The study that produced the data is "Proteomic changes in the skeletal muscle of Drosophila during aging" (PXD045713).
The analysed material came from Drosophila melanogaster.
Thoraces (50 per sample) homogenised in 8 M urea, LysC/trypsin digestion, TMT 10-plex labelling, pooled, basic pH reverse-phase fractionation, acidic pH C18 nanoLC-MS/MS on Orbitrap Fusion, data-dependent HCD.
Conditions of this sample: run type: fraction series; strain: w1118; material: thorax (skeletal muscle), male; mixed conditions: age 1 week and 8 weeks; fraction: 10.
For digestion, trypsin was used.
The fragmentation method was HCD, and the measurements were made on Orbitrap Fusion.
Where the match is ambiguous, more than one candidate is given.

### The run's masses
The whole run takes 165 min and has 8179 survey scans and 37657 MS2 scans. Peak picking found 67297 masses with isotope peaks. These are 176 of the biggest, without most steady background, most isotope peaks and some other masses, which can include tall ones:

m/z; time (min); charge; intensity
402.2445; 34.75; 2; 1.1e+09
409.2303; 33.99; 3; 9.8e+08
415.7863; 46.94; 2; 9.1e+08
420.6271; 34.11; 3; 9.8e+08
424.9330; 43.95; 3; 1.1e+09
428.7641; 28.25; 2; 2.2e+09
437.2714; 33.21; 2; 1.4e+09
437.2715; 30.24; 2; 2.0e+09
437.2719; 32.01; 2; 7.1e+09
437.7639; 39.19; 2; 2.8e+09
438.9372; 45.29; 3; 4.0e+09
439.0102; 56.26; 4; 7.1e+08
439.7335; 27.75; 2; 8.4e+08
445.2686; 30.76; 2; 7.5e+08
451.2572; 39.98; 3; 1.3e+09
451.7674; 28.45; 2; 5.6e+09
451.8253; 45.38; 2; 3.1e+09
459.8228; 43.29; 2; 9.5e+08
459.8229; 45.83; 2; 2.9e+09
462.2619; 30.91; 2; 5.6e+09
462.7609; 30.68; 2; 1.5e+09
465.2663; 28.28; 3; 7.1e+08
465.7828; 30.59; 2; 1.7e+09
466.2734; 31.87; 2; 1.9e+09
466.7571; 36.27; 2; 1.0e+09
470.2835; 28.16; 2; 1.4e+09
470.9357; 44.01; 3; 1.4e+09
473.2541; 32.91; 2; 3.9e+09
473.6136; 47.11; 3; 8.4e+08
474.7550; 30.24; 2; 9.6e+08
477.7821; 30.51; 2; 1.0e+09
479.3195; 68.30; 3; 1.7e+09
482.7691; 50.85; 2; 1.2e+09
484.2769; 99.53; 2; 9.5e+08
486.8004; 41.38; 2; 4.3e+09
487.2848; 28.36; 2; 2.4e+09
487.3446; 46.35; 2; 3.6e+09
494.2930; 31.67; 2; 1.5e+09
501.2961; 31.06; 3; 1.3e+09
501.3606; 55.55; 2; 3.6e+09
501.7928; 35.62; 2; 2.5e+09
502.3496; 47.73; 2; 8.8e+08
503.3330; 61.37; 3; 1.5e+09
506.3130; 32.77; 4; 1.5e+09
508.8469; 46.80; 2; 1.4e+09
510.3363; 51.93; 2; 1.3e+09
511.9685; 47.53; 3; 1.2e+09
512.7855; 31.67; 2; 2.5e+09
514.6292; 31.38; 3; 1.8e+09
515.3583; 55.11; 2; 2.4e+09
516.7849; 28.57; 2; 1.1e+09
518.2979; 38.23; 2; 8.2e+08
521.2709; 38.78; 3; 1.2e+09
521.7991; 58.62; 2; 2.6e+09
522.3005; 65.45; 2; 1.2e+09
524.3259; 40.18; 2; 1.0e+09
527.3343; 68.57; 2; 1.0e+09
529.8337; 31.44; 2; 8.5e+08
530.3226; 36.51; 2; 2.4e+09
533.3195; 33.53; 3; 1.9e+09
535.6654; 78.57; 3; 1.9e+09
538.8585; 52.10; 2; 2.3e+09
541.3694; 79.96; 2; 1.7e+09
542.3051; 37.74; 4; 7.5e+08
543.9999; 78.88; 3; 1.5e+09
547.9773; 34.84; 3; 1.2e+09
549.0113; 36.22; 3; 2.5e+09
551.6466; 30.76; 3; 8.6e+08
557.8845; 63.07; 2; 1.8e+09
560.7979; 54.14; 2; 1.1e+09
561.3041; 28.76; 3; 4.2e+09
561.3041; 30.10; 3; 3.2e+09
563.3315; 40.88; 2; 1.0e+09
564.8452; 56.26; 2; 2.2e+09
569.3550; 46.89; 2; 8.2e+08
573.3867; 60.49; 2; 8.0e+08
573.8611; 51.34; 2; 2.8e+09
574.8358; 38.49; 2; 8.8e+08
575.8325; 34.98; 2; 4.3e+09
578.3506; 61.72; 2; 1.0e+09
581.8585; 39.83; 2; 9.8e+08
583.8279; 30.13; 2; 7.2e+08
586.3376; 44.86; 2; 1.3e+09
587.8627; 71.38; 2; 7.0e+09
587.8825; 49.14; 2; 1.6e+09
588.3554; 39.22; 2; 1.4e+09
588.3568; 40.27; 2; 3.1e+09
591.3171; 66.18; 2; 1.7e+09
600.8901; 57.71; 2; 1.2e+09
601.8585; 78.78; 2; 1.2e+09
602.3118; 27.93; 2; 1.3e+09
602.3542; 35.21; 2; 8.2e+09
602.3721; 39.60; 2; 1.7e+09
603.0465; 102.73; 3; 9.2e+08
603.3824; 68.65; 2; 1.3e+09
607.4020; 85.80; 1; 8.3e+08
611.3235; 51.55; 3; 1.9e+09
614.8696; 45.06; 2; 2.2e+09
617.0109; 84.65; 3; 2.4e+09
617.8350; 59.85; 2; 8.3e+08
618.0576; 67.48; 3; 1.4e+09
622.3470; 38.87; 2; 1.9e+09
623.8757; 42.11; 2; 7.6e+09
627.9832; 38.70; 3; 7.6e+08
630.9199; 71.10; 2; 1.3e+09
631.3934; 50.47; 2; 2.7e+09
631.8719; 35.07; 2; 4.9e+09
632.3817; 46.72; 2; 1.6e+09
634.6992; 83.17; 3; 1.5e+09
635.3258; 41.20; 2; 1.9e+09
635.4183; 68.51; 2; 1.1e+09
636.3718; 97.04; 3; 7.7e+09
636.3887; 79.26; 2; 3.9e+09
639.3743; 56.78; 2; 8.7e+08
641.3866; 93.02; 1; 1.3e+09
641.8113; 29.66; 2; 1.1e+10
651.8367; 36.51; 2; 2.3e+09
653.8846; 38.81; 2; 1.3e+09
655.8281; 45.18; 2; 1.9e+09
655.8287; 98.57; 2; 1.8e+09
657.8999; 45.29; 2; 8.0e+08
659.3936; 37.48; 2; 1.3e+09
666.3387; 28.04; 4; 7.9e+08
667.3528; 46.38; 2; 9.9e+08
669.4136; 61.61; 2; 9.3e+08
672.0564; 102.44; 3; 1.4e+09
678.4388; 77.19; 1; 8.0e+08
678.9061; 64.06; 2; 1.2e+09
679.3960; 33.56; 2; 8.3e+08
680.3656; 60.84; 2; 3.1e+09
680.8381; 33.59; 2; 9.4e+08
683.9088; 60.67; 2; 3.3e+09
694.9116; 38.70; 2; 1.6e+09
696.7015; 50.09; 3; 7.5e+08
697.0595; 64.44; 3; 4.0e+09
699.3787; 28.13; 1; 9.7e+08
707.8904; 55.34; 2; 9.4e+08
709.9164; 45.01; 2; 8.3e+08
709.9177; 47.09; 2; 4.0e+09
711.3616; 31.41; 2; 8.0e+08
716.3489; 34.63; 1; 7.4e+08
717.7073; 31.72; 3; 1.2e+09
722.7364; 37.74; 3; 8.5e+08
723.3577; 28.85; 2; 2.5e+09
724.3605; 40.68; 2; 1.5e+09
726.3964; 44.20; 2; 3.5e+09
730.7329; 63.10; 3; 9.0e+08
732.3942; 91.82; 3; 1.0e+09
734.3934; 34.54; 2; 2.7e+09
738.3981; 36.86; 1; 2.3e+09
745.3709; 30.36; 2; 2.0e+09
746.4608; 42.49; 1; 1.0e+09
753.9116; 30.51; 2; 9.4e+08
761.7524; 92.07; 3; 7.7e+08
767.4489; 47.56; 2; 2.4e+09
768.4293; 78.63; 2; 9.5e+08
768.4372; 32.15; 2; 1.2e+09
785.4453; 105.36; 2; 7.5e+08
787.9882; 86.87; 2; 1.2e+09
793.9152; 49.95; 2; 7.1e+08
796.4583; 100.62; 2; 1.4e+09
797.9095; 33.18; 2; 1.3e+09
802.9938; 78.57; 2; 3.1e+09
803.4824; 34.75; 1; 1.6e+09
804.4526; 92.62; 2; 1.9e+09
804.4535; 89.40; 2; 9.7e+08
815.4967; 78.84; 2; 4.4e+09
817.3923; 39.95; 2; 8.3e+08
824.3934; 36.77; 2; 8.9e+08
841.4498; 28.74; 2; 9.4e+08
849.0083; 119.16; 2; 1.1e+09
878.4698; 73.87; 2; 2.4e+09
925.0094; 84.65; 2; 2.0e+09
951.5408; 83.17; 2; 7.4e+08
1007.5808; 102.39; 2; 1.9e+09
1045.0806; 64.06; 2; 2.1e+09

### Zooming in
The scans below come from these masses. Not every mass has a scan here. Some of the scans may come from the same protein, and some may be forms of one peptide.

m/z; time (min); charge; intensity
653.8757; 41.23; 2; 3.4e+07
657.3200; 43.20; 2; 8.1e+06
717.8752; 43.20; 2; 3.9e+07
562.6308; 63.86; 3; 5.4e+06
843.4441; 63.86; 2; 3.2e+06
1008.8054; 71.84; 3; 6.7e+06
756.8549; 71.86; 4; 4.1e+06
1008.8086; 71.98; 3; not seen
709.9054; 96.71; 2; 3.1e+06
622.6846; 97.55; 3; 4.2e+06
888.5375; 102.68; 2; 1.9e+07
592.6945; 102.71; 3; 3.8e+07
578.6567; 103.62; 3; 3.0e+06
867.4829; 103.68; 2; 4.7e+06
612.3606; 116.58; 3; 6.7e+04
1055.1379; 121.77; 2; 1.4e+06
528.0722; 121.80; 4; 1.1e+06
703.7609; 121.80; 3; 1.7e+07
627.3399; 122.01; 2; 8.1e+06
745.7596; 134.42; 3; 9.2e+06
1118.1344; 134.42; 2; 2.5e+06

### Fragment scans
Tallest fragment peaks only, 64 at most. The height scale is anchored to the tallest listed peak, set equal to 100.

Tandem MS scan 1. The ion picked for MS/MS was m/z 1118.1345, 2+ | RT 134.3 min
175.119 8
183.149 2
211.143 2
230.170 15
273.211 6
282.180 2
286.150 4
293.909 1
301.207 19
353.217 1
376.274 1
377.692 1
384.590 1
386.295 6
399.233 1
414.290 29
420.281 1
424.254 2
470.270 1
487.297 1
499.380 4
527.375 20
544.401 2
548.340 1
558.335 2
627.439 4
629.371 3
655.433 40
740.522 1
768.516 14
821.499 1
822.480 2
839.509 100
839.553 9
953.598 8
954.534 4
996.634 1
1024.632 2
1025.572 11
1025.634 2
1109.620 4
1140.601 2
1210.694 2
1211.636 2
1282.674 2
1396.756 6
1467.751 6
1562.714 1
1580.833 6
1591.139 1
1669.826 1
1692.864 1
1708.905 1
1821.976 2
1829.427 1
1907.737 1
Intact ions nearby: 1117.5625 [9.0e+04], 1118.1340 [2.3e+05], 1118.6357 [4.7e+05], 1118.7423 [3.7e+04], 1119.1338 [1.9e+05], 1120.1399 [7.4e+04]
Labelled peaks:
- 839.509: y8+
- 655.433: b4+
- 414.290: b2+
- 527.375: b3+
- 301.207: b1+
- 230.170: intact tag
- 768.516: b5+
- 1025.572: y10+
- 839.553: b6+
- 953.598: b7+
- 175.119: y1+
- 386.295: a2+
- 273.211: a1+
- 1580.833: y16+
- 1396.756: b12+
- 1467.751: y15+
- 627.439: a4+
- 286.150: y2-NH3+
- 1109.620: precursor-NH3++
- 499.380: a3+
- 954.534: y9+
- 629.371: y6+
- 424.254: internal-PLAAA
- 1210.694: b10+
- 822.480: y8-NH3+
- 1282.674: y13+
- 1025.634: b8+ 13C
- 1024.632: b8+
- 1211.636: y12+
- 183.149: internal-PL-CO
- 282.180: internal-PLA
- 211.143: internal-PL
- 558.335: y5+
- 1821.976: y18+
- 1140.601: y11+
- 353.217: internal-PLAA
- 1708.905: y17+
- 740.522: a5+
- 487.297: y4+
- 399.233: y3-NH3+
- 470.270: y4-NH3+
- 996.634: a8+
Hits:
#1 (tmt)-ALLQLANAADADPLAAALQR: 99%

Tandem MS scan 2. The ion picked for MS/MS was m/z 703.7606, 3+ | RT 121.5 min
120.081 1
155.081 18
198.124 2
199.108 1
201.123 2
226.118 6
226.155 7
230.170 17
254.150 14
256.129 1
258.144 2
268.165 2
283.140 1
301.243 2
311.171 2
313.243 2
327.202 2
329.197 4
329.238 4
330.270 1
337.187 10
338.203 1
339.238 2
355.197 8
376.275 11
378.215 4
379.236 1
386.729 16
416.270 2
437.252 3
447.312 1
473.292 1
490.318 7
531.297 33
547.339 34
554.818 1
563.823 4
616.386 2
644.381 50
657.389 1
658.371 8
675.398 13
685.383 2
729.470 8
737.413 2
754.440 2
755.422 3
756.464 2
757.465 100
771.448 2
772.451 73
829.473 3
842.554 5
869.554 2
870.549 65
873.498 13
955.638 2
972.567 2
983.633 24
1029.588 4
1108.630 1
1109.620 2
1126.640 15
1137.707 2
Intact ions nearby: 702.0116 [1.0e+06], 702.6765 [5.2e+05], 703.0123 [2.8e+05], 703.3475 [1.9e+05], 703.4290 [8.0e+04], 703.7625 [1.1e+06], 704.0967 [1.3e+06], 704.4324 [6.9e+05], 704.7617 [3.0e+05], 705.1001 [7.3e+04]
Labelled peaks:
- 757.465: b5+
- 772.451: y5+
- 870.549: b6+
- 644.381: b4+
- 547.339: y3+
- 531.297: b3+
- 983.633: b7+
- 155.081: internal-PG
- 230.170: intact tag
- 386.729: y5++
- 1126.640: y9+
- 254.150: internal-PGV
- 675.398: y4+
- 873.498: y6+
- 376.275: y1+
- 355.197: internal-PGVT
- 729.470: a5+
- 658.371: y4-NH3+
- 490.318: y2+
- 226.118: internal-PQ
- 842.554: a6+
- 329.238: b1+
- 378.215: y5-NH3++
- 563.823: y9++
- 1029.588: y8+
- 437.252: y6++
- 755.422: y5-NH3+
- 955.638: a7+
- 416.270: b2+
- 258.144: internal-GVT
- 616.386: a4+
- 198.124: internal-PQ-CO
- 301.243: a1+
- 268.165: internal-LPG
- 972.567: y7+
- 1109.620: y9-NH3+
- 1137.707: b9+
- 201.123: internal-VT
- 1108.630: y9-H2O+
- 199.108: internal-TP
- 657.389: y4-H2O+
- 473.292: y2-NH3+
- 338.203: y4++
- 283.140: internal-PQG
- 554.818: y9-H2O++
Hits:
#1 (tmt)-VSDLLILPGVTPQGNK(tmt): 99%

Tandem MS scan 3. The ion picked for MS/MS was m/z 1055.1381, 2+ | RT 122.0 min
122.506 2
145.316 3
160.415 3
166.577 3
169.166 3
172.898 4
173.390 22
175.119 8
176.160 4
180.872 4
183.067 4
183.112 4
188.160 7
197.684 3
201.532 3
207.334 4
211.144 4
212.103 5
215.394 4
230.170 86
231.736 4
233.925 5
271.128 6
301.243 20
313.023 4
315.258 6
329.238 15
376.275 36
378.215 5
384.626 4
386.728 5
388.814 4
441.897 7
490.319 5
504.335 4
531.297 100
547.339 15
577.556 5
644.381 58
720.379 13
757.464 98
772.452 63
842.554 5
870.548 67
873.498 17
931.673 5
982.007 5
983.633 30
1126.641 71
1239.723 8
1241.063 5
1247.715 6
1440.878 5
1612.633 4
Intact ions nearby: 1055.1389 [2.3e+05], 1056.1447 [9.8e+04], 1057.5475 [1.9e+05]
The same neutral mass as scan 2, in a different charge state and at about the same time. The peaks in common include that scan's b6+, b7+, y1+, y2+, y3+, y5+, y6+ and y9+.
Labelled peaks:
- 531.297: b3+
- 757.464: b5+
- 230.170: intact tag
- 1126.641: y9+
- 870.548: b6+
- 772.452: y5+
- 644.381: b4+
- 376.275: y1+
- 983.633: b7+
- 301.243: a1+
- 873.498: y6+
- 329.238: b1+
- 547.339: y3+
- 1239.723: y10+
- 842.554: a6+
- 490.319: y2+
- 211.144: internal-LP
Hits:
#1 (tmt)-VSDLLILPGVTPQGNK(tmt): 99%

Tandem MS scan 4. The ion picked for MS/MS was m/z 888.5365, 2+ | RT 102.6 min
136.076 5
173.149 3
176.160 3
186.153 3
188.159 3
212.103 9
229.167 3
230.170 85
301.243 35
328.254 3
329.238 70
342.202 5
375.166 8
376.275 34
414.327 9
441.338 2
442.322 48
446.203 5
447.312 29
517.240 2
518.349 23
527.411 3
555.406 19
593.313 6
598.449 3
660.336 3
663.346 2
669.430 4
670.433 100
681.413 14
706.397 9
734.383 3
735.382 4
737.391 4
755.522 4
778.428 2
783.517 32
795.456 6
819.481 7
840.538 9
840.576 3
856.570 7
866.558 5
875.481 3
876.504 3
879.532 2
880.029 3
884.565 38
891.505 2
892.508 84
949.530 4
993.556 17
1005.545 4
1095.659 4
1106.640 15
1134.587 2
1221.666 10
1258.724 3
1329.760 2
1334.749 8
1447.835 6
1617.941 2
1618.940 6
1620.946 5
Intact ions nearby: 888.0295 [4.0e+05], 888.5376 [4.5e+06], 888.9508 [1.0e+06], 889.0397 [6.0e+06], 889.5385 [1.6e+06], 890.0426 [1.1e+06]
Labelled peaks:
- 670.433: b4+
- 230.170: intact tag
- 892.508: y6+
- 329.238: b1+
- 442.322: b2+
- 884.565: b6+
- 301.243: a1+
- 376.275: y1+
- 783.517: b5+
- 447.312: y2+
- 518.349: y3+
- 555.406: b3+
- 993.556: y7+
- 1106.640: y8+
- 681.413: y4+
- 1221.666: y9+
- 414.327: a2+
- 212.103: internal-PN
- 1334.749: y10+
- 375.166: internal-PNY
- 856.570: a6+
- 1447.835: y11+
- 795.456: y5+
- 866.558: b6-H2O+
- 446.203: internal-PNYA
- 342.202: internal-ILD
- 136.076: imm(Y)
- 1095.659: b8+
- 755.522: a5+
- 875.481: y6-NH3+
- 527.411: a3+
- 880.029: precursor-NH3++
- 1258.724: b9+
- 1329.760: b10+
- 778.428: y5-NH3+
- 879.532: precursor-H2O++
- 517.240: internal-PNYAA
Hits:
#1 (tmt)-VILDLTPNYAAK(tmt): 99%

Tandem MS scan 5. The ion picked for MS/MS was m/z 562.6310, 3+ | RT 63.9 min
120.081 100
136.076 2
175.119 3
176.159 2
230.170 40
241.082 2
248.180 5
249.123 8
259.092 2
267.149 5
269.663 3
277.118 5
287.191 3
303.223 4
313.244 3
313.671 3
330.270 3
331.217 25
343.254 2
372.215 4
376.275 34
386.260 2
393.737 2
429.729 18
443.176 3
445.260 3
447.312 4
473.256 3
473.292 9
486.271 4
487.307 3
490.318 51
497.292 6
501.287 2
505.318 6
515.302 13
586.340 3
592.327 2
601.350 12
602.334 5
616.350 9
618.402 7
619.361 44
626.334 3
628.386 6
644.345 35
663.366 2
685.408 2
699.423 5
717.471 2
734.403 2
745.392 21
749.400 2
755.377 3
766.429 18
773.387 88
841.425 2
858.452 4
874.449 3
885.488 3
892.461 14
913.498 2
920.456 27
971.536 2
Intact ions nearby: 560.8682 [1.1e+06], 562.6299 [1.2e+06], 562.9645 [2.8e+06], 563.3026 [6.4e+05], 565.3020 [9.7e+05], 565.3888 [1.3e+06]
Labelled peaks:
- 120.081: imm(F)
- 773.387: b5+
- 490.318: y2+
- 619.361: y3+
- 230.170: intact tag
- 644.345: b4+
- 376.275: y1+
- 920.456: b6+
- 331.217: b1+
- 745.392: a5+
- 766.429: y4+
- 892.461: a6+
- 515.302: b3+
- 601.350: y3-H2O+
- 473.292: y2-NH3+
- 616.350: a4+
- 249.123: internal-EF-CO
- 497.292: b3-H2O+
- 602.334: y3-NH3+
- 277.118: internal-EF
- 303.223: a1+
- 755.377: b5-H2O+
- 487.307: a3+
- 443.176: internal-PSEE
- 626.334: b4-H2O+
- 241.082: internal-EE-H2O
- 913.498: y5+
- 259.092: internal-EE
- 749.400: y4-NH3+
Hits:
#1 (tmt)-TPSEEFFENK(tmt): 99%

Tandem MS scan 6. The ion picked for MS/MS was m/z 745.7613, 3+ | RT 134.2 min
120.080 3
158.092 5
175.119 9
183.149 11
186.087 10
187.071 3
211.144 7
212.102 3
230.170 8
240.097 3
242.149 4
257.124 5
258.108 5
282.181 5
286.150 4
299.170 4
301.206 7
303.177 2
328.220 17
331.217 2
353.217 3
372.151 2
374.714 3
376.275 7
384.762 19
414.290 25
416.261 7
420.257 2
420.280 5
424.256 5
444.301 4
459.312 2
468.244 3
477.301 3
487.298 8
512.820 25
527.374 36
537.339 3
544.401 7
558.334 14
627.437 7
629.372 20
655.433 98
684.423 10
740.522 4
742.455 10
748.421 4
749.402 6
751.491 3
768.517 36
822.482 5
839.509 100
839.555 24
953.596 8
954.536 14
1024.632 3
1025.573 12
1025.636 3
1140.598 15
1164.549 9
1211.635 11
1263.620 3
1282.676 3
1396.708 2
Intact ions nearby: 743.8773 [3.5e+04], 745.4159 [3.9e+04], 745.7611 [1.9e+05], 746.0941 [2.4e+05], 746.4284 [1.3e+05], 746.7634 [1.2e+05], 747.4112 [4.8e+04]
Same neutral mass as scan 1, in a different charge state and at about the same time. Shared peaks include that scan's y5+, y6+, y8+, y9+, y10+, y11+, y12+ and y13+.
Labelled peaks:
- 839.509: y8+
- 655.433: b4+
- 527.374: b3+
- 768.517: b5+
- 414.290: b2+
- 839.555: b6+
- 629.372: y6+
- 1140.598: y11+
- 954.536: y9+
- 558.334: y5+
- 1025.573: y10+
- 183.149: internal-PL-CO
- 1211.635: y12+
- 186.087: internal-AN
- 742.455: y7+
- 175.119: y1+
- 230.170: intact tag
- 487.298: y4+
- 953.596: b7+
- 301.206: b1+
- 627.437: a4+
- 416.261: y3+
- 211.144: internal-PL
- 257.124: internal-ANA
- 258.108: internal-AAD
- 282.181: internal-PLA
- 158.092: y1-NH3+
- 424.256: internal-PLAAA
- 822.482: y8-NH3+
- 740.522: a5+
- 242.149: internal-LQ
- 299.170: internal-LAN
- 286.150: y2-NH3+
- 751.491: b5-NH3+
- 537.339: internal-PLAAAL
- 1025.636: b8+ 13C
- 1282.676: y13+
- 1024.632: b8+
- 187.071: internal-AD
- 353.217: internal-PLAA
- 420.257: y8++
- 1396.708: y14+
- 303.177: y2+
- 372.151: internal-NAAD
Hits:
#1 (tmt)-ALLQLANAADADPLAAALQR: 99%

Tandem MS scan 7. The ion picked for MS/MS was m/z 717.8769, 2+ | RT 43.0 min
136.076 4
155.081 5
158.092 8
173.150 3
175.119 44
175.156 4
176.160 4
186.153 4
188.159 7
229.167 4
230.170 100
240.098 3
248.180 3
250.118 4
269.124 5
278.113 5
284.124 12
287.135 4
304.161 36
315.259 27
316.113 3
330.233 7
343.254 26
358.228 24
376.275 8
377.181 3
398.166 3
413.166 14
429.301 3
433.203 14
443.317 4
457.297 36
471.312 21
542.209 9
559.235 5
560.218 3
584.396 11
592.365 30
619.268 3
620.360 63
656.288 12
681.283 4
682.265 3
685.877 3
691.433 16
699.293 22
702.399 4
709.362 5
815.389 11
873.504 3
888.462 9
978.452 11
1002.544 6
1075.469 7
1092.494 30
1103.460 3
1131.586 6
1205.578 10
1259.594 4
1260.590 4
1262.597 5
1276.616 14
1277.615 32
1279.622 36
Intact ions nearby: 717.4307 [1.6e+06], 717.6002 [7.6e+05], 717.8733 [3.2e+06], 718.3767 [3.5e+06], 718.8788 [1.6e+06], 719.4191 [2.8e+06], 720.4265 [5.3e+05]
Labelled peaks:
- 230.170: intact tag
- 620.360: b3+
- 175.119: y1+
- 457.297: b2+
- 304.161: y2+
- 1092.494: y9+
- 592.365: a3+
- 315.259: a1+
- 343.254: b1+
- 699.293: y6-NH3+
- 413.166: internal-PGEE
- 433.203: y3+
- 284.124: internal-PGE
- 978.452: y8+
- 815.389: y7+
- 542.209: internal-PGEEE
- 158.092: y1-NH3+
- 1075.469: y9-NH3+
- 1002.544: b7+
- 1131.586: b8+
- 155.081: internal-PG
- 278.113: internal-NY
- 709.362: precursor-NH3++
- 702.399: b4-NH3+
- 250.118: internal-NY-CO
- 287.135: y2-NH3+
- 136.076: imm(Y)
- 429.301: a2+
- 873.504: b6+
- 377.181: internal-NYV
- 619.268: y5+
- 316.113: internal-GEE
Hits:
#1 (tmt)-INYVPGEEER: 99%

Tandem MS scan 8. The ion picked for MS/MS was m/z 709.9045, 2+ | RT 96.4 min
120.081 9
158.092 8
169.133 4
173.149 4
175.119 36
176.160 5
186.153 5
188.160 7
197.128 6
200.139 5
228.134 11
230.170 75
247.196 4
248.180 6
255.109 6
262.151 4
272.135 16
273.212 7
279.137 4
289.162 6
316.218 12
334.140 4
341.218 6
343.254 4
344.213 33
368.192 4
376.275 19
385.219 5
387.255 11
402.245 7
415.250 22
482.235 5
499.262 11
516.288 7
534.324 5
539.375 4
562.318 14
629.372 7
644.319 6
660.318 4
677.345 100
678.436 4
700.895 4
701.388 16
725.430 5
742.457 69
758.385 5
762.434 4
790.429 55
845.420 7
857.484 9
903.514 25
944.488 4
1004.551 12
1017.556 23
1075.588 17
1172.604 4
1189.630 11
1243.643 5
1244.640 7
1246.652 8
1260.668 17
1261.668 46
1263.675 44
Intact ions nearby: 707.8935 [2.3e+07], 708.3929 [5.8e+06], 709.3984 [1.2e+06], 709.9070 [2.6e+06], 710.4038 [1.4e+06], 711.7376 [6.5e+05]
Labelled peaks:
- 677.345: b4+
- 230.170: intact tag
- 742.457: y6+
- 790.429: b5+
- 175.119: y1+
- 344.213: b1+
- 903.514: b6+
- 1017.556: b7+
- 415.250: b2+
- 1075.588: y9+
- 701.388: precursor-NH3++
- 272.135: y2-NH3+
- 562.318: b3+
- 316.218: a1+
- 1004.551: y8+
- 387.255: a2+
- 499.262: y4-NH3+
- 228.134: internal-LN
- 857.484: y7+
- 120.081: imm(F)
- 158.092: y1-NH3+
- 629.372: y5+
- 516.288: y4+
- 402.245: y3+
- 341.218: internal-LLN
- 289.162: y2+
- 200.139: internal-LN-CO
- 385.219: y3-NH3+
- 725.430: y6-NH3+
- 534.324: a3+
- 660.318: b4-NH3+
- 334.140: internal-AFD
- 762.434: a5+
- 700.895: precursor-H2O++
Hits:
#1 (tmt)-NAFDLLNLNR: 99%

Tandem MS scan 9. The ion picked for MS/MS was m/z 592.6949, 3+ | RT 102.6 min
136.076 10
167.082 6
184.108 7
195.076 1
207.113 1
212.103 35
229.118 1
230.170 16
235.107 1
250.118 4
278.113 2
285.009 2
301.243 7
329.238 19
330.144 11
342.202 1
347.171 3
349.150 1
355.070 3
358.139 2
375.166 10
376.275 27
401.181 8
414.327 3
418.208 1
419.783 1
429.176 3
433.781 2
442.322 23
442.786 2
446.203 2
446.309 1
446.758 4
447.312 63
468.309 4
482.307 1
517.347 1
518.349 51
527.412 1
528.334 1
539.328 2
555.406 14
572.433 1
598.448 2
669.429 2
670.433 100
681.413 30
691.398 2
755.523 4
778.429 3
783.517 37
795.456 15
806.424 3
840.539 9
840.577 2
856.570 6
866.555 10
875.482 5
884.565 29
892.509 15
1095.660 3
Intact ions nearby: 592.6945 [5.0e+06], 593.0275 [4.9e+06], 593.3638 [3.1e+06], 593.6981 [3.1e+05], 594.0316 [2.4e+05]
Same neutral mass as scan 4, in a different charge state and at about the same time. Recurring here: scan 4's b6+, b8+, y1+, y2+, y3+, y4+, y5+ and y6+.
Labelled peaks:
- 670.433: b4+
- 447.312: y2+
- 518.349: y3+
- 783.517: b5+
- 212.103: internal-PN
- 681.413: y4+
- 884.565: b6+
- 376.275: y1+
- 442.322: b2+
- 329.238: b1+
- 230.170: intact tag
- 892.509: y6+
- 795.456: y5+
- 555.406: b3+
- 136.076: imm(Y)
- 866.555: b6-H2O+
- 375.166: internal-PNY
- 184.108: internal-PN-CO
- 301.243: a1+
- 856.570: a6+
- 875.482: y6-NH3+
- 755.523: a5+
- 446.758: y6++
- 250.118: internal-NY-CO
- 778.429: y5-NH3+
- 1095.660: b8+
- 414.327: a2+
- 278.113: internal-NY
- 446.203: internal-PNYA
- 207.113: internal-YA-CO
- 527.412: a3+
- 349.150: internal-NYA
- 229.118: internal-LD
- 235.107: internal-YA
- 342.202: internal-ILD
Hits:
#1 (tmt)-VILDLTPNYAAK(tmt): 99%

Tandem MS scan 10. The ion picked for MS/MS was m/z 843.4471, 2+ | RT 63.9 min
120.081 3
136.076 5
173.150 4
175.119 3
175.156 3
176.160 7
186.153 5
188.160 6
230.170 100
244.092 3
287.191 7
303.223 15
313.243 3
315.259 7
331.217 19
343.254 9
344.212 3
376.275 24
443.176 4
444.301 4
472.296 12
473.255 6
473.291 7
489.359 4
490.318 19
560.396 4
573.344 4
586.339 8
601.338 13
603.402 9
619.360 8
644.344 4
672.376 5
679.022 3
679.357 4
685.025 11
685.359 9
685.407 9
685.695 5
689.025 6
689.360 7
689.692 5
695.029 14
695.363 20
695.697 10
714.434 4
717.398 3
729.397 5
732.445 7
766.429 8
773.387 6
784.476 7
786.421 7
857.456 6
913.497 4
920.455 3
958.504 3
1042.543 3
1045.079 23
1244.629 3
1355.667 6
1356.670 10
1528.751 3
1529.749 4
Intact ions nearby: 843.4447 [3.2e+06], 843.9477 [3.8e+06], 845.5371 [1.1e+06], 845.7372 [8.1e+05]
The same neutral mass as scan 5, in a different charge state and at about the same time. Shared peaks include scan 5's b4+, b5+, b6+, y1+, y2+, y3+, y4+ and y5+.
Labelled peaks:
- 230.170: intact tag
- 376.275: y1+
- 331.217: b1+
- 490.318: y2+
- 303.223: a1+
- 1356.670: y9+ 13C
- 766.429: y4+
- 619.360: y3+
- 473.291: y2-NH3+
- 1355.667: y9+
- 773.387: b5+
- 913.497: y5+
- 443.176: internal-PSEE
- 644.344: b4+
- 920.455: b6+
- 120.081: imm(F)
- 1042.543: y6+
Hits:
#1 (tmt)-TPSEEFFENK(tmt): 99%

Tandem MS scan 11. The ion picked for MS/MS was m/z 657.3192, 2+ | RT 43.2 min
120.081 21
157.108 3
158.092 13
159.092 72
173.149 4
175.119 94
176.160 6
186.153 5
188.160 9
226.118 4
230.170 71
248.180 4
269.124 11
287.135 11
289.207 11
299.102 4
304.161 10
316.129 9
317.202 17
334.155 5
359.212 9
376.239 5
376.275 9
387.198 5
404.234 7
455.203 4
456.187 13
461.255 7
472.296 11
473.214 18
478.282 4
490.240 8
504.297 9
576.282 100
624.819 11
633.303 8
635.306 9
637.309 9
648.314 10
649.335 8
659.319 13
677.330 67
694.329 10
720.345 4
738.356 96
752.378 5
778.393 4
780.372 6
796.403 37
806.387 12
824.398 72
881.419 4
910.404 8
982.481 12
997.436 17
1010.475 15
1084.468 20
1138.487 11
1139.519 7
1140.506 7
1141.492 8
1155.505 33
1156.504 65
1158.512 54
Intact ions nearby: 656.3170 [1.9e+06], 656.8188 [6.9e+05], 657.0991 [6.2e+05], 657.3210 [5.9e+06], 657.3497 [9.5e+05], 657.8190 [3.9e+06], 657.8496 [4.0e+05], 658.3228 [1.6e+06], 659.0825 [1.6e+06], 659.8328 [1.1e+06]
Labelled peaks:
- 576.282: b4+
- 738.356: y5+
- 175.119: y1+
- 824.398: b6+
- 159.092: imm(W)
- 230.170: intact tag
- 677.330: b5+
- 796.403: a6+
- 120.081: imm(F)
- 473.214: y3-NH3+
- 997.436: y8+
- 317.202: b1+
- 1010.475: b7+
- 158.092: y1-NH3+
- 659.319: b5-H2O+
- 806.387: b6-H2O+
- 982.481: a7+
- 287.135: y2-NH3+
- 289.207: a1+
- 304.161: y2+
- 648.314: precursor-H2O++
- 316.129: internal-WE
- 637.309: y4+
- 490.240: y3+
- 910.404: y7+
- 649.335: a5+
- 404.234: b2+
- 461.255: b3+
- 1139.519: b8+
- 376.239: a2+
- 334.155: internal-FW
- 720.345: y5-H2O+
- 157.108: y1-H2O+
Hits:
#1 (tmt)-SSGDTFWER: 99%

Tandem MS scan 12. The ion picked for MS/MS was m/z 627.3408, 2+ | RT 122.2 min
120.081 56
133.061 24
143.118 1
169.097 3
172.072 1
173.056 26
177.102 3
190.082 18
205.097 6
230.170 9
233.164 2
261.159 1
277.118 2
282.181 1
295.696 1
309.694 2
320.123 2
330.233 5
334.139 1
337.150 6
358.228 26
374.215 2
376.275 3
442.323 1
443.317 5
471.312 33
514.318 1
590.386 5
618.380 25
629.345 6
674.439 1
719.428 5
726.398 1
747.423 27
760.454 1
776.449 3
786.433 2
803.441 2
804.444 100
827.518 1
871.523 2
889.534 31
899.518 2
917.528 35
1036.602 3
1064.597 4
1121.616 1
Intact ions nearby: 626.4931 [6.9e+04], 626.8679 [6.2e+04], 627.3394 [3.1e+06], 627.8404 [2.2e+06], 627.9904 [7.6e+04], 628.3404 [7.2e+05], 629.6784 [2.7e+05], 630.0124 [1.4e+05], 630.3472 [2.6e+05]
Labelled peaks:
- 804.444: b5+
- 120.081: imm(F)
- 917.528: b6+
- 471.312: b2+
- 889.534: a6+
- 747.423: b4+
- 358.228: b1+
- 173.056: y2-NH3+
- 618.380: b3+
- 133.061: y1+
- 190.082: y2+
- 230.170: intact tag
- 337.150: y3+
- 205.097: internal-FG
- 443.317: a2+
- 330.233: a1+
- 590.386: a3+
- 719.428: a4+
- 1064.597: b7+
- 1036.602: a7+
- 177.102: internal-FG-CO
- 776.449: a5+
- 320.123: y3-NH3+
- 786.433: b5-H2O+
- 233.164: internal-LF-CO
- 899.518: b6-H2O+
- 277.118: internal-FE
- 1121.616: b8+
- 334.139: internal-FEG
- 172.072: y2-H2O+
- 261.159: internal-LF
Hits:
#1 (tmt)-QLFEGLFGN: 99%

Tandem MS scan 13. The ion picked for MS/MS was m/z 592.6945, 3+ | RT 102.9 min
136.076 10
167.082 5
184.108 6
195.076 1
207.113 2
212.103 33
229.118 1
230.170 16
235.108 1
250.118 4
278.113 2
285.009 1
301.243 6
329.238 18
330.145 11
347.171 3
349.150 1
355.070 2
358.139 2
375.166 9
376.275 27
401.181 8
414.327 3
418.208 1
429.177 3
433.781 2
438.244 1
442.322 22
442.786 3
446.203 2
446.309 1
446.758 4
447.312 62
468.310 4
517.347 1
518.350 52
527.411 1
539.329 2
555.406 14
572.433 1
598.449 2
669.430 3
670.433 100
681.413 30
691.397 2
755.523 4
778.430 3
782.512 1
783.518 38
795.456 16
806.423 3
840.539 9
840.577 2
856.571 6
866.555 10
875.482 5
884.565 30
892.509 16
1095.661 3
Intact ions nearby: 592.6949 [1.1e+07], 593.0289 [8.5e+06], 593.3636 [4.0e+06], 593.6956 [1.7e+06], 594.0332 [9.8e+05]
The same precursor as scan 9 and at about the same time. The peaks in common include that scan's b8+, y1+, y2+, y3+, y4+, y5+, y6+ and y6++.
Labelled peaks:
- 670.433: b4+
- 447.312: y2+
- 518.350: y3+
- 783.518: b5+
- 212.103: internal-PN
- 884.565: b6+
- 681.413: y4+
- 376.275: y1+
- 442.322: b2+
- 329.238: b1+
- 230.170: intact tag
- 892.509: y6+
- 795.456: y5+
- 555.406: b3+
- 866.555: b6-H2O+
- 136.076: imm(Y)
- 375.166: internal-PNY
- 184.108: internal-PN-CO
- 856.571: a6+
- 301.243: a1+
- 875.482: y6-NH3+
- 755.523: a5+
- 250.118: internal-NY-CO
- 446.758: y6++
- 778.430: y5-NH3+
- 1095.661: b8+
- 414.327: a2+
- 446.203: internal-PNYA
- 278.113: internal-NY
- 207.113: internal-YA-CO
- 349.150: internal-NYA
- 527.411: a3+
- 229.118: internal-LD
- 438.244: y6-NH3++
- 235.108: internal-YA
Hits:
#1 (tmt)-VILDLTPNYAAK(tmt): 99%

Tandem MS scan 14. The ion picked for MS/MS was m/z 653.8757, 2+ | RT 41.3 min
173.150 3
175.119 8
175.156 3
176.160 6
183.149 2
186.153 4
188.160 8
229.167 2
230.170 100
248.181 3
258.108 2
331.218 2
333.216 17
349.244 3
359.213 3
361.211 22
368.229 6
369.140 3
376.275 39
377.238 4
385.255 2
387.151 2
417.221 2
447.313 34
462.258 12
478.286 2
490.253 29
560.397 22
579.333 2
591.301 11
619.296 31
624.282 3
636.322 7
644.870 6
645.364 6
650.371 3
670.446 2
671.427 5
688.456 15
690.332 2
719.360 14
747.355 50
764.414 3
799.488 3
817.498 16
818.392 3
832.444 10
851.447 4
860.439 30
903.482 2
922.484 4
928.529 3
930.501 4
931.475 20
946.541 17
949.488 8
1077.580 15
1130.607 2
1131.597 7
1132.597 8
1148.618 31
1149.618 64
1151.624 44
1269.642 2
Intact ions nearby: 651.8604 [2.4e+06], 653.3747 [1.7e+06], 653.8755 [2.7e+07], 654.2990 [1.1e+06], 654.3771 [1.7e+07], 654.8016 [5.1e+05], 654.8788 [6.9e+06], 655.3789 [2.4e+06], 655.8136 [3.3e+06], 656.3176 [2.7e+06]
Labelled peaks:
- 230.170: intact tag
- 747.355: b4+
- 376.275: y1+
- 447.313: y2+
- 619.296: b3+
- 860.439: b5+
- 490.253: b2+
- 361.211: b1+
- 560.397: y3+
- 931.475: b6+
- 333.216: a1+
- 946.541: y6+
- 817.498: y5+
- 688.456: y4+
- 719.360: a4+
- 462.258: a2+
- 591.301: a3+
- 832.444: a5+
- 644.870: precursor-H2O++
- 645.364: precursor-NH3++
- 671.427: y4-NH3+
- 799.488: y5-H2O+
- 928.529: y6-H2O+
- 369.140: internal-EEQ-H2O
- 903.482: a6+
- 387.151: internal-EEQ
- 258.108: internal-EQ
- 670.446: y4-H2O+
Hits:
#1 (tmt)-MEEQLAK(tmt): 99%

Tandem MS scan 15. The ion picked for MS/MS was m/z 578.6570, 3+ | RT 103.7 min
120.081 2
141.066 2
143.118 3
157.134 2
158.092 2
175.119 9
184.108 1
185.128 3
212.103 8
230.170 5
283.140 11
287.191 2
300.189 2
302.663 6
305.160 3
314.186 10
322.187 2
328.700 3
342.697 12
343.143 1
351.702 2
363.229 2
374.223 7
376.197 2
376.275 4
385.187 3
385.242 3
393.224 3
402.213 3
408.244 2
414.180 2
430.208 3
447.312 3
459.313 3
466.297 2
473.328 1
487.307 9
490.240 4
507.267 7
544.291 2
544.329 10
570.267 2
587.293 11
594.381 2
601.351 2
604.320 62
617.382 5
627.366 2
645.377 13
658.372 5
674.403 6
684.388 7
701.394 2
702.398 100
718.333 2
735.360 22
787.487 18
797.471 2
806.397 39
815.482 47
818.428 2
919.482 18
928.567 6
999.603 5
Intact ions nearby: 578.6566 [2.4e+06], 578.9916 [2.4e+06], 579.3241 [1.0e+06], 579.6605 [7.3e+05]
Labelled peaks:
- 702.398: b6+
- 604.320: y5+
- 815.482: b7+
- 806.397: y7+
- 735.360: y6+
- 919.482: y8+
- 787.487: a7+
- 645.377: b5+
- 283.140: internal-PNA
- 587.293: y5-NH3+
- 544.329: b4+
- 487.307: b3+
- 175.119: y1+
- 212.103: internal-PN
- 374.223: b2+
- 507.267: y4+
- 684.388: b6-H2O+
- 928.567: b8+
- 674.403: a6+
- 302.663: y5++
- 617.382: a5+
- 230.170: intact tag
- 999.603: b9+
- 490.240: y4-NH3+
- 305.160: y2-NH3+
- 393.224: y3+
- 459.313: a3+
- 430.208: internal-PNAF
- 185.128: internal-LA
- 385.242: internal-TGIL
- 120.081: imm(F)
- 627.366: b5-H2O+
- 797.471: b7-H2O+
- 158.092: y1-NH3+
- 718.333: y6-NH3+
- 157.134: internal-LA-CO
- 322.187: y2+
- 287.191: b1+
- 376.197: y3-NH3+
- 414.180: internal-AMPN
- 343.143: internal-MPN
- 184.108: internal-PN-CO
Hits:
#1 (tmt)-GSLGTGILAMPNAFR: 99%

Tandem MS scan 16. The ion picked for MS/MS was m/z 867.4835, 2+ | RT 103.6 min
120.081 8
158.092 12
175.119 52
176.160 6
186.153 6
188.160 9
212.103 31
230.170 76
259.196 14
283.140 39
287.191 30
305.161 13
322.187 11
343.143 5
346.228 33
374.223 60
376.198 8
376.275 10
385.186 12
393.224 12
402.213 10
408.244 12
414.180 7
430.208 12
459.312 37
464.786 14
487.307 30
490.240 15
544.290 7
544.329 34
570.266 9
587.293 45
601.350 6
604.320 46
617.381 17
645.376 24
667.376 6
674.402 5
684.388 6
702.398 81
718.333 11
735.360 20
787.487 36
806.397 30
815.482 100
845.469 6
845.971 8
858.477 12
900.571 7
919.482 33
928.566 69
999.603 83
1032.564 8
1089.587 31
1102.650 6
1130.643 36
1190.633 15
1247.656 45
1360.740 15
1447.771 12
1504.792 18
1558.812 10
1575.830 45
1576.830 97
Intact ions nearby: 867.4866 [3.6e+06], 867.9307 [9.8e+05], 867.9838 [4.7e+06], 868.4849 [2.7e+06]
The same neutral mass as scan 15, at another charge and at about the same time. The peaks in common include scan 15's b9+, y1+, y2+, y3+, y5+, y6+, y7+ and y8+.
Labelled peaks:
- 815.482: b7+
- 999.603: b9+
- 702.398: b6+
- 230.170: intact tag
- 928.566: b8+
- 374.223: b2+
- 175.119: y1+
- 604.320: y5+
- 587.293: y5-NH3+
- 1247.656: y12+
- 283.140: internal-PNA
- 459.312: a3+
- 1130.643: b10+
- 787.487: a7+
- 544.329: b4+
- 346.228: a2+
- 919.482: y8+
- 212.103: internal-PN
- 1089.587: y10+
- 287.191: b1+
- 806.397: y7+
- 487.307: b3+
- 645.376: b5+
- 735.360: y6+
- 617.381: a5+
- 1360.740: y13+
- 1190.633: y11+
- 490.240: y4-NH3+
- 259.196: a1+
- 305.161: y2-NH3+
- 858.477: precursor-H2O++
- 1447.771: y14+
- 430.208: internal-PNAF
- 393.224: y3+
- 158.092: y1-NH3+
- 718.333: y6-NH3+
- 322.187: y2+
- 120.081: imm(F)
- 1032.564: y9+
- 376.198: y3-NH3+
- 900.571: a8+
- 414.180: internal-AMPN
- 684.388: b6-H2O+
- 1102.650: a10+
- 674.402: a6+
- 343.143: internal-MPN
Hits:
#1 (tmt)-GSLGTGILAMPNAFR: 99%

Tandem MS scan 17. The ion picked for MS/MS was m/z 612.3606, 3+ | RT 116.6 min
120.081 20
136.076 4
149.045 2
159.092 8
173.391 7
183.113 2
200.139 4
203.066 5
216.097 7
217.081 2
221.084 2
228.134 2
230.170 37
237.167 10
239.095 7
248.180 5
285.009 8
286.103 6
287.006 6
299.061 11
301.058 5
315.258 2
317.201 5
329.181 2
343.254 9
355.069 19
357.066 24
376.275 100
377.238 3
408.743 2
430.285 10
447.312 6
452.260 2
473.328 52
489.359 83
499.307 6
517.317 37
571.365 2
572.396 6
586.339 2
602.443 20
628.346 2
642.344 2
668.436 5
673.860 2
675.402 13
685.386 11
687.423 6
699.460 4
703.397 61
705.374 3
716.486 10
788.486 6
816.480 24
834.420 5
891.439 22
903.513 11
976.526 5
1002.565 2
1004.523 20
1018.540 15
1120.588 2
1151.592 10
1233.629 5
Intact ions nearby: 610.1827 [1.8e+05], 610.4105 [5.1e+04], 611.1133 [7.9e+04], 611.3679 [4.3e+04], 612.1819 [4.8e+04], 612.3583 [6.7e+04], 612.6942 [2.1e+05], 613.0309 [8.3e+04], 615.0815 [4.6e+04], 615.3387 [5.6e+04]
Labelled peaks:
- 376.275: y1+
- 489.359: y2+
- 703.397: b4+
- 230.170: intact tag
- 517.317: b3+
- 816.480: b5+
- 602.443: y3+
- 1018.540: b7+
- 675.402: a4+
- 685.386: b4-H2O+
- 903.513: b6+
- 716.486: y4+
- 430.285: b2+
- 159.092: imm(W)
- 216.097: internal-TN
- 499.307: b3-H2O+
- 788.486: a5+
- 317.201: b1+
- 203.066: internal-SD
- 1233.629: b9+
- 699.460: y4-NH3+
- 200.139: internal-NL-CO
- 217.081: internal-DT
- 1002.565: y7-NH3+
- 329.181: internal-TNL
- 228.134: internal-NL
Hits:
#1 (tmt)-SLSWLSDTNLIK(tmt): 99%

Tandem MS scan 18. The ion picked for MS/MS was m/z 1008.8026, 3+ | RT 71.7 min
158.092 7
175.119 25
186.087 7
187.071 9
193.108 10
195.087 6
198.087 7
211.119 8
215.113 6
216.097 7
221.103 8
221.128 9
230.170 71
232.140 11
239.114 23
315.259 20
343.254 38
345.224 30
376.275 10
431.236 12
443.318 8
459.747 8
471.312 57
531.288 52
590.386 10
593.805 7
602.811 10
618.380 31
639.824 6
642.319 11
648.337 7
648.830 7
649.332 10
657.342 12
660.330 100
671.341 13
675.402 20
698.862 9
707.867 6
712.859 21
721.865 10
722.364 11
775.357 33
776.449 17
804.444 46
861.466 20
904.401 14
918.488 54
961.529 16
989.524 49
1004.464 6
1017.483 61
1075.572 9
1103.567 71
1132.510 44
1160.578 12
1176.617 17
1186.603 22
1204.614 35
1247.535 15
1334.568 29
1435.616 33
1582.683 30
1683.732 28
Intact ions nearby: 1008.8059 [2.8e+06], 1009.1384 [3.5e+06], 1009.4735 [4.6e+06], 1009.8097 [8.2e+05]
Labelled peaks:
- 660.330: y6+
- 1103.567: b9+
- 230.170: intact tag
- 1017.483: y9+
- 471.312: b2+
- 918.488: b7+
- 531.288: y5+
- 989.524: b8+
- 804.444: b5+
- 1132.510: y10+
- 343.254: b1+
- 1204.614: b10+
- 775.357: y7+
- 1435.616: y13+
- 618.380: b3+
- 345.224: y3+
- 1582.683: y14+
- 1334.568: y12+
- 1683.732: y15+
- 175.119: y1+
- 239.114: internal-TH
- 1186.603: b10-H2O+
- 712.859: b12-H2O++
- 675.402: b4+
- 861.466: b6+
- 315.259: a1+
- 776.449: a5+
- 1176.617: a10+
- 961.529: a8+
- 1247.535: y11+
- 904.401: y8+
- 671.341: b11++
- 232.140: y2+
- 642.319: y6-H2O+
- 722.364: b12++ 13C
- 721.865: b12++
- 590.386: a3+
- 187.071: internal-GE
- 1075.572: a9+
- 443.318: a2+
- 211.119: internal-TH-CO
- 221.103: internal-TH-H2O
- 158.092: y1-NH3+
- 198.087: internal-NT-H2O
- 216.097: internal-NT
- 186.087: internal-AN
- 215.113: y2-NH3+
- 1004.464: b17++
Hits:
#1 (tmt)-LQFGEGGANTHTFTSDDLEDEGEIGR: 99%

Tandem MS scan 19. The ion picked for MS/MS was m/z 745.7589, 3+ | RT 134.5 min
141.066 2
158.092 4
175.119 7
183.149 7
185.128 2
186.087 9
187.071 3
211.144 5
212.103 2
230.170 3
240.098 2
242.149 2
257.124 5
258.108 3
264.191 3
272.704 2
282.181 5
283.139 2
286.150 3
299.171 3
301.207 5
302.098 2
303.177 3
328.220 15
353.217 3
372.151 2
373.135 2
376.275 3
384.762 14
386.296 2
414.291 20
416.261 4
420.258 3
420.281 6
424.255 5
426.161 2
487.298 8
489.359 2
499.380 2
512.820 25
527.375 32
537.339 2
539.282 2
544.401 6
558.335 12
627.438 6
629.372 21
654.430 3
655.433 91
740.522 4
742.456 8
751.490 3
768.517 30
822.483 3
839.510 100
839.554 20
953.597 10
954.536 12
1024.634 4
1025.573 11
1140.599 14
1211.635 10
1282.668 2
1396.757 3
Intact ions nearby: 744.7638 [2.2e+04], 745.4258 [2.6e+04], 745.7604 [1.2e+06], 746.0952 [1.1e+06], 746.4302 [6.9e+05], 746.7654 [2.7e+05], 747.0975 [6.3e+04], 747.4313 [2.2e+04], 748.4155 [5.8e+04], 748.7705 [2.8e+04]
The same neutral mass as scan 1, at another charge and at about the same time. Shared peaks include scan 1's y5+, y6+, y8+, y9+, y10+, y11+, y12+ and y13+.
Labelled peaks:
- 839.510: y8+
- 655.433: b4+
- 527.375: b3+
- 768.517: b5+
- 629.372: y6+
- 839.554: b6+
- 414.291: b2+
- 1140.599: y11+
- 954.536: y9+
- 558.335: y5+
- 1025.573: y10+
- 1211.635: y12+
- 953.597: b7+
- 186.087: internal-AN
- 487.298: y4+
- 742.456: y7+
- 183.149: internal-PL-CO
- 175.119: y1+
- 627.438: a4+
- 211.144: internal-PL
- 301.207: b1+
- 282.181: internal-PLA
- 424.255: internal-PLAAA
- 257.124: internal-ANA
- 1024.634: b8+
- 416.261: y3+
- 158.092: y1-NH3+
- 740.522: a5+
- 286.150: y2-NH3+
- 258.108: internal-AAD
- 230.170: intact tag
- 353.217: internal-PLAA
- 751.490: b5-NH3+
- 822.483: y8-NH3+
- 299.171: internal-LAN
- 187.071: internal-AD
- 420.258: y8++
- 303.177: y2+
- 1396.757: b12+
- 373.135: internal-ADAD
- 537.339: internal-PLAAAL
- 499.380: a3+
- 386.296: a2+
- 242.149: internal-LQ
- 302.098: internal-DAD
- 185.128: internal-LA
- 372.151: internal-NAAD
- 1282.668: y13+
Hits:
#1 (tmt)-ALLQLANAADADPLAAALQR: 99%

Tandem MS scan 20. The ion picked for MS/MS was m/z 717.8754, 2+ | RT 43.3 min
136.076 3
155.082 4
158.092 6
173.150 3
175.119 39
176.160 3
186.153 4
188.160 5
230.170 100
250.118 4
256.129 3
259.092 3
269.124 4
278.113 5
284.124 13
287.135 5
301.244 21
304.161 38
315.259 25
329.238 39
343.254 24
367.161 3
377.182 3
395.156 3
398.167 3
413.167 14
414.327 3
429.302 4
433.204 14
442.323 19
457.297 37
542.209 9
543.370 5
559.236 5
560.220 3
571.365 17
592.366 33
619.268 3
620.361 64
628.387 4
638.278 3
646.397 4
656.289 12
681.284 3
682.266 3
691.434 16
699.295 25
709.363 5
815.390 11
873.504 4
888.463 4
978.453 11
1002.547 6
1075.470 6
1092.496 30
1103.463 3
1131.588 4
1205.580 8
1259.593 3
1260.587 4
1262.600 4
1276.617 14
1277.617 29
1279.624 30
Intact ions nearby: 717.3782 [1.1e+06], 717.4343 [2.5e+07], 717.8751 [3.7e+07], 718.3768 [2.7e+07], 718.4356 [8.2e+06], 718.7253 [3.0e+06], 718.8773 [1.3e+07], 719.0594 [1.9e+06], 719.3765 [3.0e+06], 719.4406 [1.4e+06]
Same precursor as scan 7 and at about the same time. The peaks in common include scan 7's b8+, y1+, y2+, y3+, y5+, y7+, y8+ and y9+.
Labelled peaks:
- 230.170: intact tag
- 620.361: b3+
- 175.119: y1+
- 304.161: y2+
- 457.297: b2+
- 592.366: a3+
- 1092.496: y9+
- 315.259: a1+
- 699.295: y6-NH3+
- 343.254: b1+
- 413.167: internal-PGEE
- 433.204: y3+
- 284.124: internal-PGE
- 978.453: y8+
- 815.390: y7+
- 542.209: internal-PGEEE
- 158.092: y1-NH3+
- 1075.470: y9-NH3+
- 1002.547: b7+
- 278.113: internal-NY
- 709.363: precursor-NH3++
- 287.135: y2-NH3+
- 155.082: internal-PG
- 250.118: internal-NY-CO
- 1131.588: b8+
- 429.302: a2+
- 873.504: b6+
- 619.268: y5+
- 259.092: internal-EE
- 377.182: internal-NYV
- 136.076: imm(Y)
Hits:
#1 (tmt)-INYVPGEEER: 99%

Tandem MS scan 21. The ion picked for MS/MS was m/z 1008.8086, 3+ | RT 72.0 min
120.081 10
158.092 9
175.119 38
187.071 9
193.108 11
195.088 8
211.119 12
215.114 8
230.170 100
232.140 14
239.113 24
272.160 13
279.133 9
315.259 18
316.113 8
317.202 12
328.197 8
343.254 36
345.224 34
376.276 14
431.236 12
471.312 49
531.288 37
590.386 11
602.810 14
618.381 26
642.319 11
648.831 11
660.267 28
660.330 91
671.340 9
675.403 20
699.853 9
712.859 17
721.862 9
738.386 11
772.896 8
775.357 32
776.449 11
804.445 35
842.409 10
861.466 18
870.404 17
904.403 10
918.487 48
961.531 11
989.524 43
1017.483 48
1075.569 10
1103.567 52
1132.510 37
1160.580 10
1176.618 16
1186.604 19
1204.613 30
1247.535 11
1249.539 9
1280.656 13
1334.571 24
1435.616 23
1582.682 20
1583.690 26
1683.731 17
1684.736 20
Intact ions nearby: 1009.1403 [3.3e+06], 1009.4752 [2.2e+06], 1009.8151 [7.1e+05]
Same precursor as scan 18 and at about the same time. The peaks in common include that scan's y8+, y9+, y10+, y11+, y12+, y13+, y14+ and y15+.
Labelled peaks:
- 230.170: intact tag
- 660.330: y6+
- 1103.567: b9+
- 471.312: b2+
- 1017.483: y9+
- 918.487: b7+
- 989.524: b8+
- 175.119: y1+
- 531.288: y5+
- 1132.510: y10+
- 343.254: b1+
- 804.445: b5+
- 345.224: y3+
- 775.357: y7+
- 1204.613: b10+
- 618.381: b3+
- 1583.690: y14+ 13C
- 239.113: internal-TH
- 1334.571: y12+
- 1435.616: y13+
- 1684.736: y15+ 13C
- 675.403: b4+
- 1582.682: y14+
- 1186.604: b10-H2O+
- 315.259: a1+
- 861.466: b6+
- 712.859: b12-H2O++
- 1683.731: y15+
- 1176.618: a10+
- 232.140: y2+
- 211.119: internal-TH-CO
- 1247.535: y11+
- 961.531: a8+
- 642.319: y6-H2O+
- 590.386: a3+
- 776.449: a5+
- 904.403: y8+
- 120.081: imm(F)
- 1075.569: a9+
- 721.862: b12++
- 187.071: internal-GE
- 671.340: b11++
- 158.092: y1-NH3+
- 328.197: y3-NH3+
- 316.113: internal-EGE
- 215.114: y2-NH3+
Hits:
#1 (tmt)-LQFGEGGANTHTFTSDDLEDEGEIGR: 99%

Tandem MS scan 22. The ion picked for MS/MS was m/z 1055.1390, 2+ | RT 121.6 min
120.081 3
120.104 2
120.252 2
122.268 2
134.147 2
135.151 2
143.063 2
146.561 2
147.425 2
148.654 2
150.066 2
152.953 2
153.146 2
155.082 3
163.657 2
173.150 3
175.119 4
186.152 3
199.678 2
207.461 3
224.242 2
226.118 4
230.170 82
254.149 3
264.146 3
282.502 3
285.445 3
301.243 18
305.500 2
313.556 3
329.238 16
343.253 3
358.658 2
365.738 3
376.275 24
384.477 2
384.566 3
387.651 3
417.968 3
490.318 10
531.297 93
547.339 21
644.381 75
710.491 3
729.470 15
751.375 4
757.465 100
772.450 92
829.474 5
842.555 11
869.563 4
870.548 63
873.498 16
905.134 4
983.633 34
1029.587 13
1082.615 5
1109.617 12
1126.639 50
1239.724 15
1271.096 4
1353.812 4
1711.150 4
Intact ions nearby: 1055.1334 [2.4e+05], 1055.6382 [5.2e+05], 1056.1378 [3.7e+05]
The same precursor as scan 3 and at about the same time. The peaks in common include scan 3's b7+, y1+, y2+, y3+, y5+, y6+, y9+ and y10+.
Labelled peaks:
- 757.465: b5+
- 531.297: b3+
- 772.450: y5+
- 230.170: intact tag
- 644.381: b4+
- 870.548: b6+
- 1126.639: y9+
- 983.633: b7+
- 376.275: y1+
- 547.339: y3+
- 301.243: a1+
- 329.238: b1+
- 873.498: y6+
- 729.470: a5+
- 1239.724: y10+
- 1029.587: y8+
- 1109.617: y9-NH3+
- 842.555: a6+
- 490.318: y2+
- 226.118: internal-PQ
- 254.149: internal-PGV
- 155.082: internal-PG
Hits:
#1 (tmt)-VSDLLILPGVTPQGNK(tmt): 99%

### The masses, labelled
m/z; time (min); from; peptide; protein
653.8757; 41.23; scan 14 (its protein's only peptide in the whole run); (tmt)-MEEQLAK(tmt); l(2)gd1 (rests on one peptide)
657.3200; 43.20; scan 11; (tmt)-SSGDTFWER; ine
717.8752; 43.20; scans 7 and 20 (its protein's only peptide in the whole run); (tmt)-INYVPGEEER; SmydA-2 (rests on one peptide)
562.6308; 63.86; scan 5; (tmt)-TPSEEFFENK(tmt); ine
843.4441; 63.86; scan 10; (tmt)-TPSEEFFENK(tmt); ine
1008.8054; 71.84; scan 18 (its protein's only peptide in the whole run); (tmt)-LQFGEGGANTHTFTSDDLEDEGEIGR; Mkk4 (rests on one peptide)
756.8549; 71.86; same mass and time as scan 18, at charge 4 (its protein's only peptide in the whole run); (tmt)-LQFGEGGANTHTFTSDDLEDEGEIGR; Mkk4 (rests on one peptide)
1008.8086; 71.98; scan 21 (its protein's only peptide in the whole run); (tmt)-LQFGEGGANTHTFTSDDLEDEGEIGR; Mkk4 (rests on one peptide)
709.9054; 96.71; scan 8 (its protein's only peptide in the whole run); (tmt)-NAFDLLNLNR; IntS6 (rests on one peptide)
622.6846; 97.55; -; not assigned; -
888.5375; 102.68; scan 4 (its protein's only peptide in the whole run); (tmt)-VILDLTPNYAAK(tmt); CD98hc (rests on one peptide)
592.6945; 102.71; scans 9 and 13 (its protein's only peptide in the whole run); (tmt)-VILDLTPNYAAK(tmt); CD98hc (rests on one peptide)
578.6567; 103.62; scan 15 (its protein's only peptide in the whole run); (tmt)-GSLGTGILAMPNAFR; GH17693p (D3DME7) (rests on one peptide)
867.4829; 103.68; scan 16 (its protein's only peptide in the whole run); (tmt)-GSLGTGILAMPNAFR; GH17693p (D3DME7) (rests on one peptide)
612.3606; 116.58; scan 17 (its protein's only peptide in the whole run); (tmt)-SLSWLSDTNLIK(tmt); CHES-1-like (rests on one peptide)
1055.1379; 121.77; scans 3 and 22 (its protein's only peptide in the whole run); (tmt)-VSDLLILPGVTPQGNK(tmt); RH61816p (Q9W503) (rests on one peptide)
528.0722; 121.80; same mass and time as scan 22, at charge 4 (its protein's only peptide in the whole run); (tmt)-VSDLLILPGVTPQGNK(tmt); RH61816p (Q9W503) (rests on one peptide)
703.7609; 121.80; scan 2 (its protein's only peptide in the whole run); (tmt)-VSDLLILPGVTPQGNK(tmt); RH61816p (Q9W503) (rests on one peptide)
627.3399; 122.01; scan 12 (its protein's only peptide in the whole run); (tmt)-QLFEGLFGN; Tmem186 (rests on one peptide)
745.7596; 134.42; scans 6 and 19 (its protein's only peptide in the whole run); (tmt)-ALLQLANAADADPLAAALQR; Elp1 (rests on one peptide)
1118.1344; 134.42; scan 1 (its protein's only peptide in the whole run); (tmt)-ALLQLANAADADPLAAALQR; Elp1 (rests on one peptide)

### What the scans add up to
- Scans 5, 10 and 11: 2 peptides of Sodium- and chloride-dependent GABA transporter ine (ine, Q9VR07). These scans cover residues 485-494 and 861-869 of its 943 residues.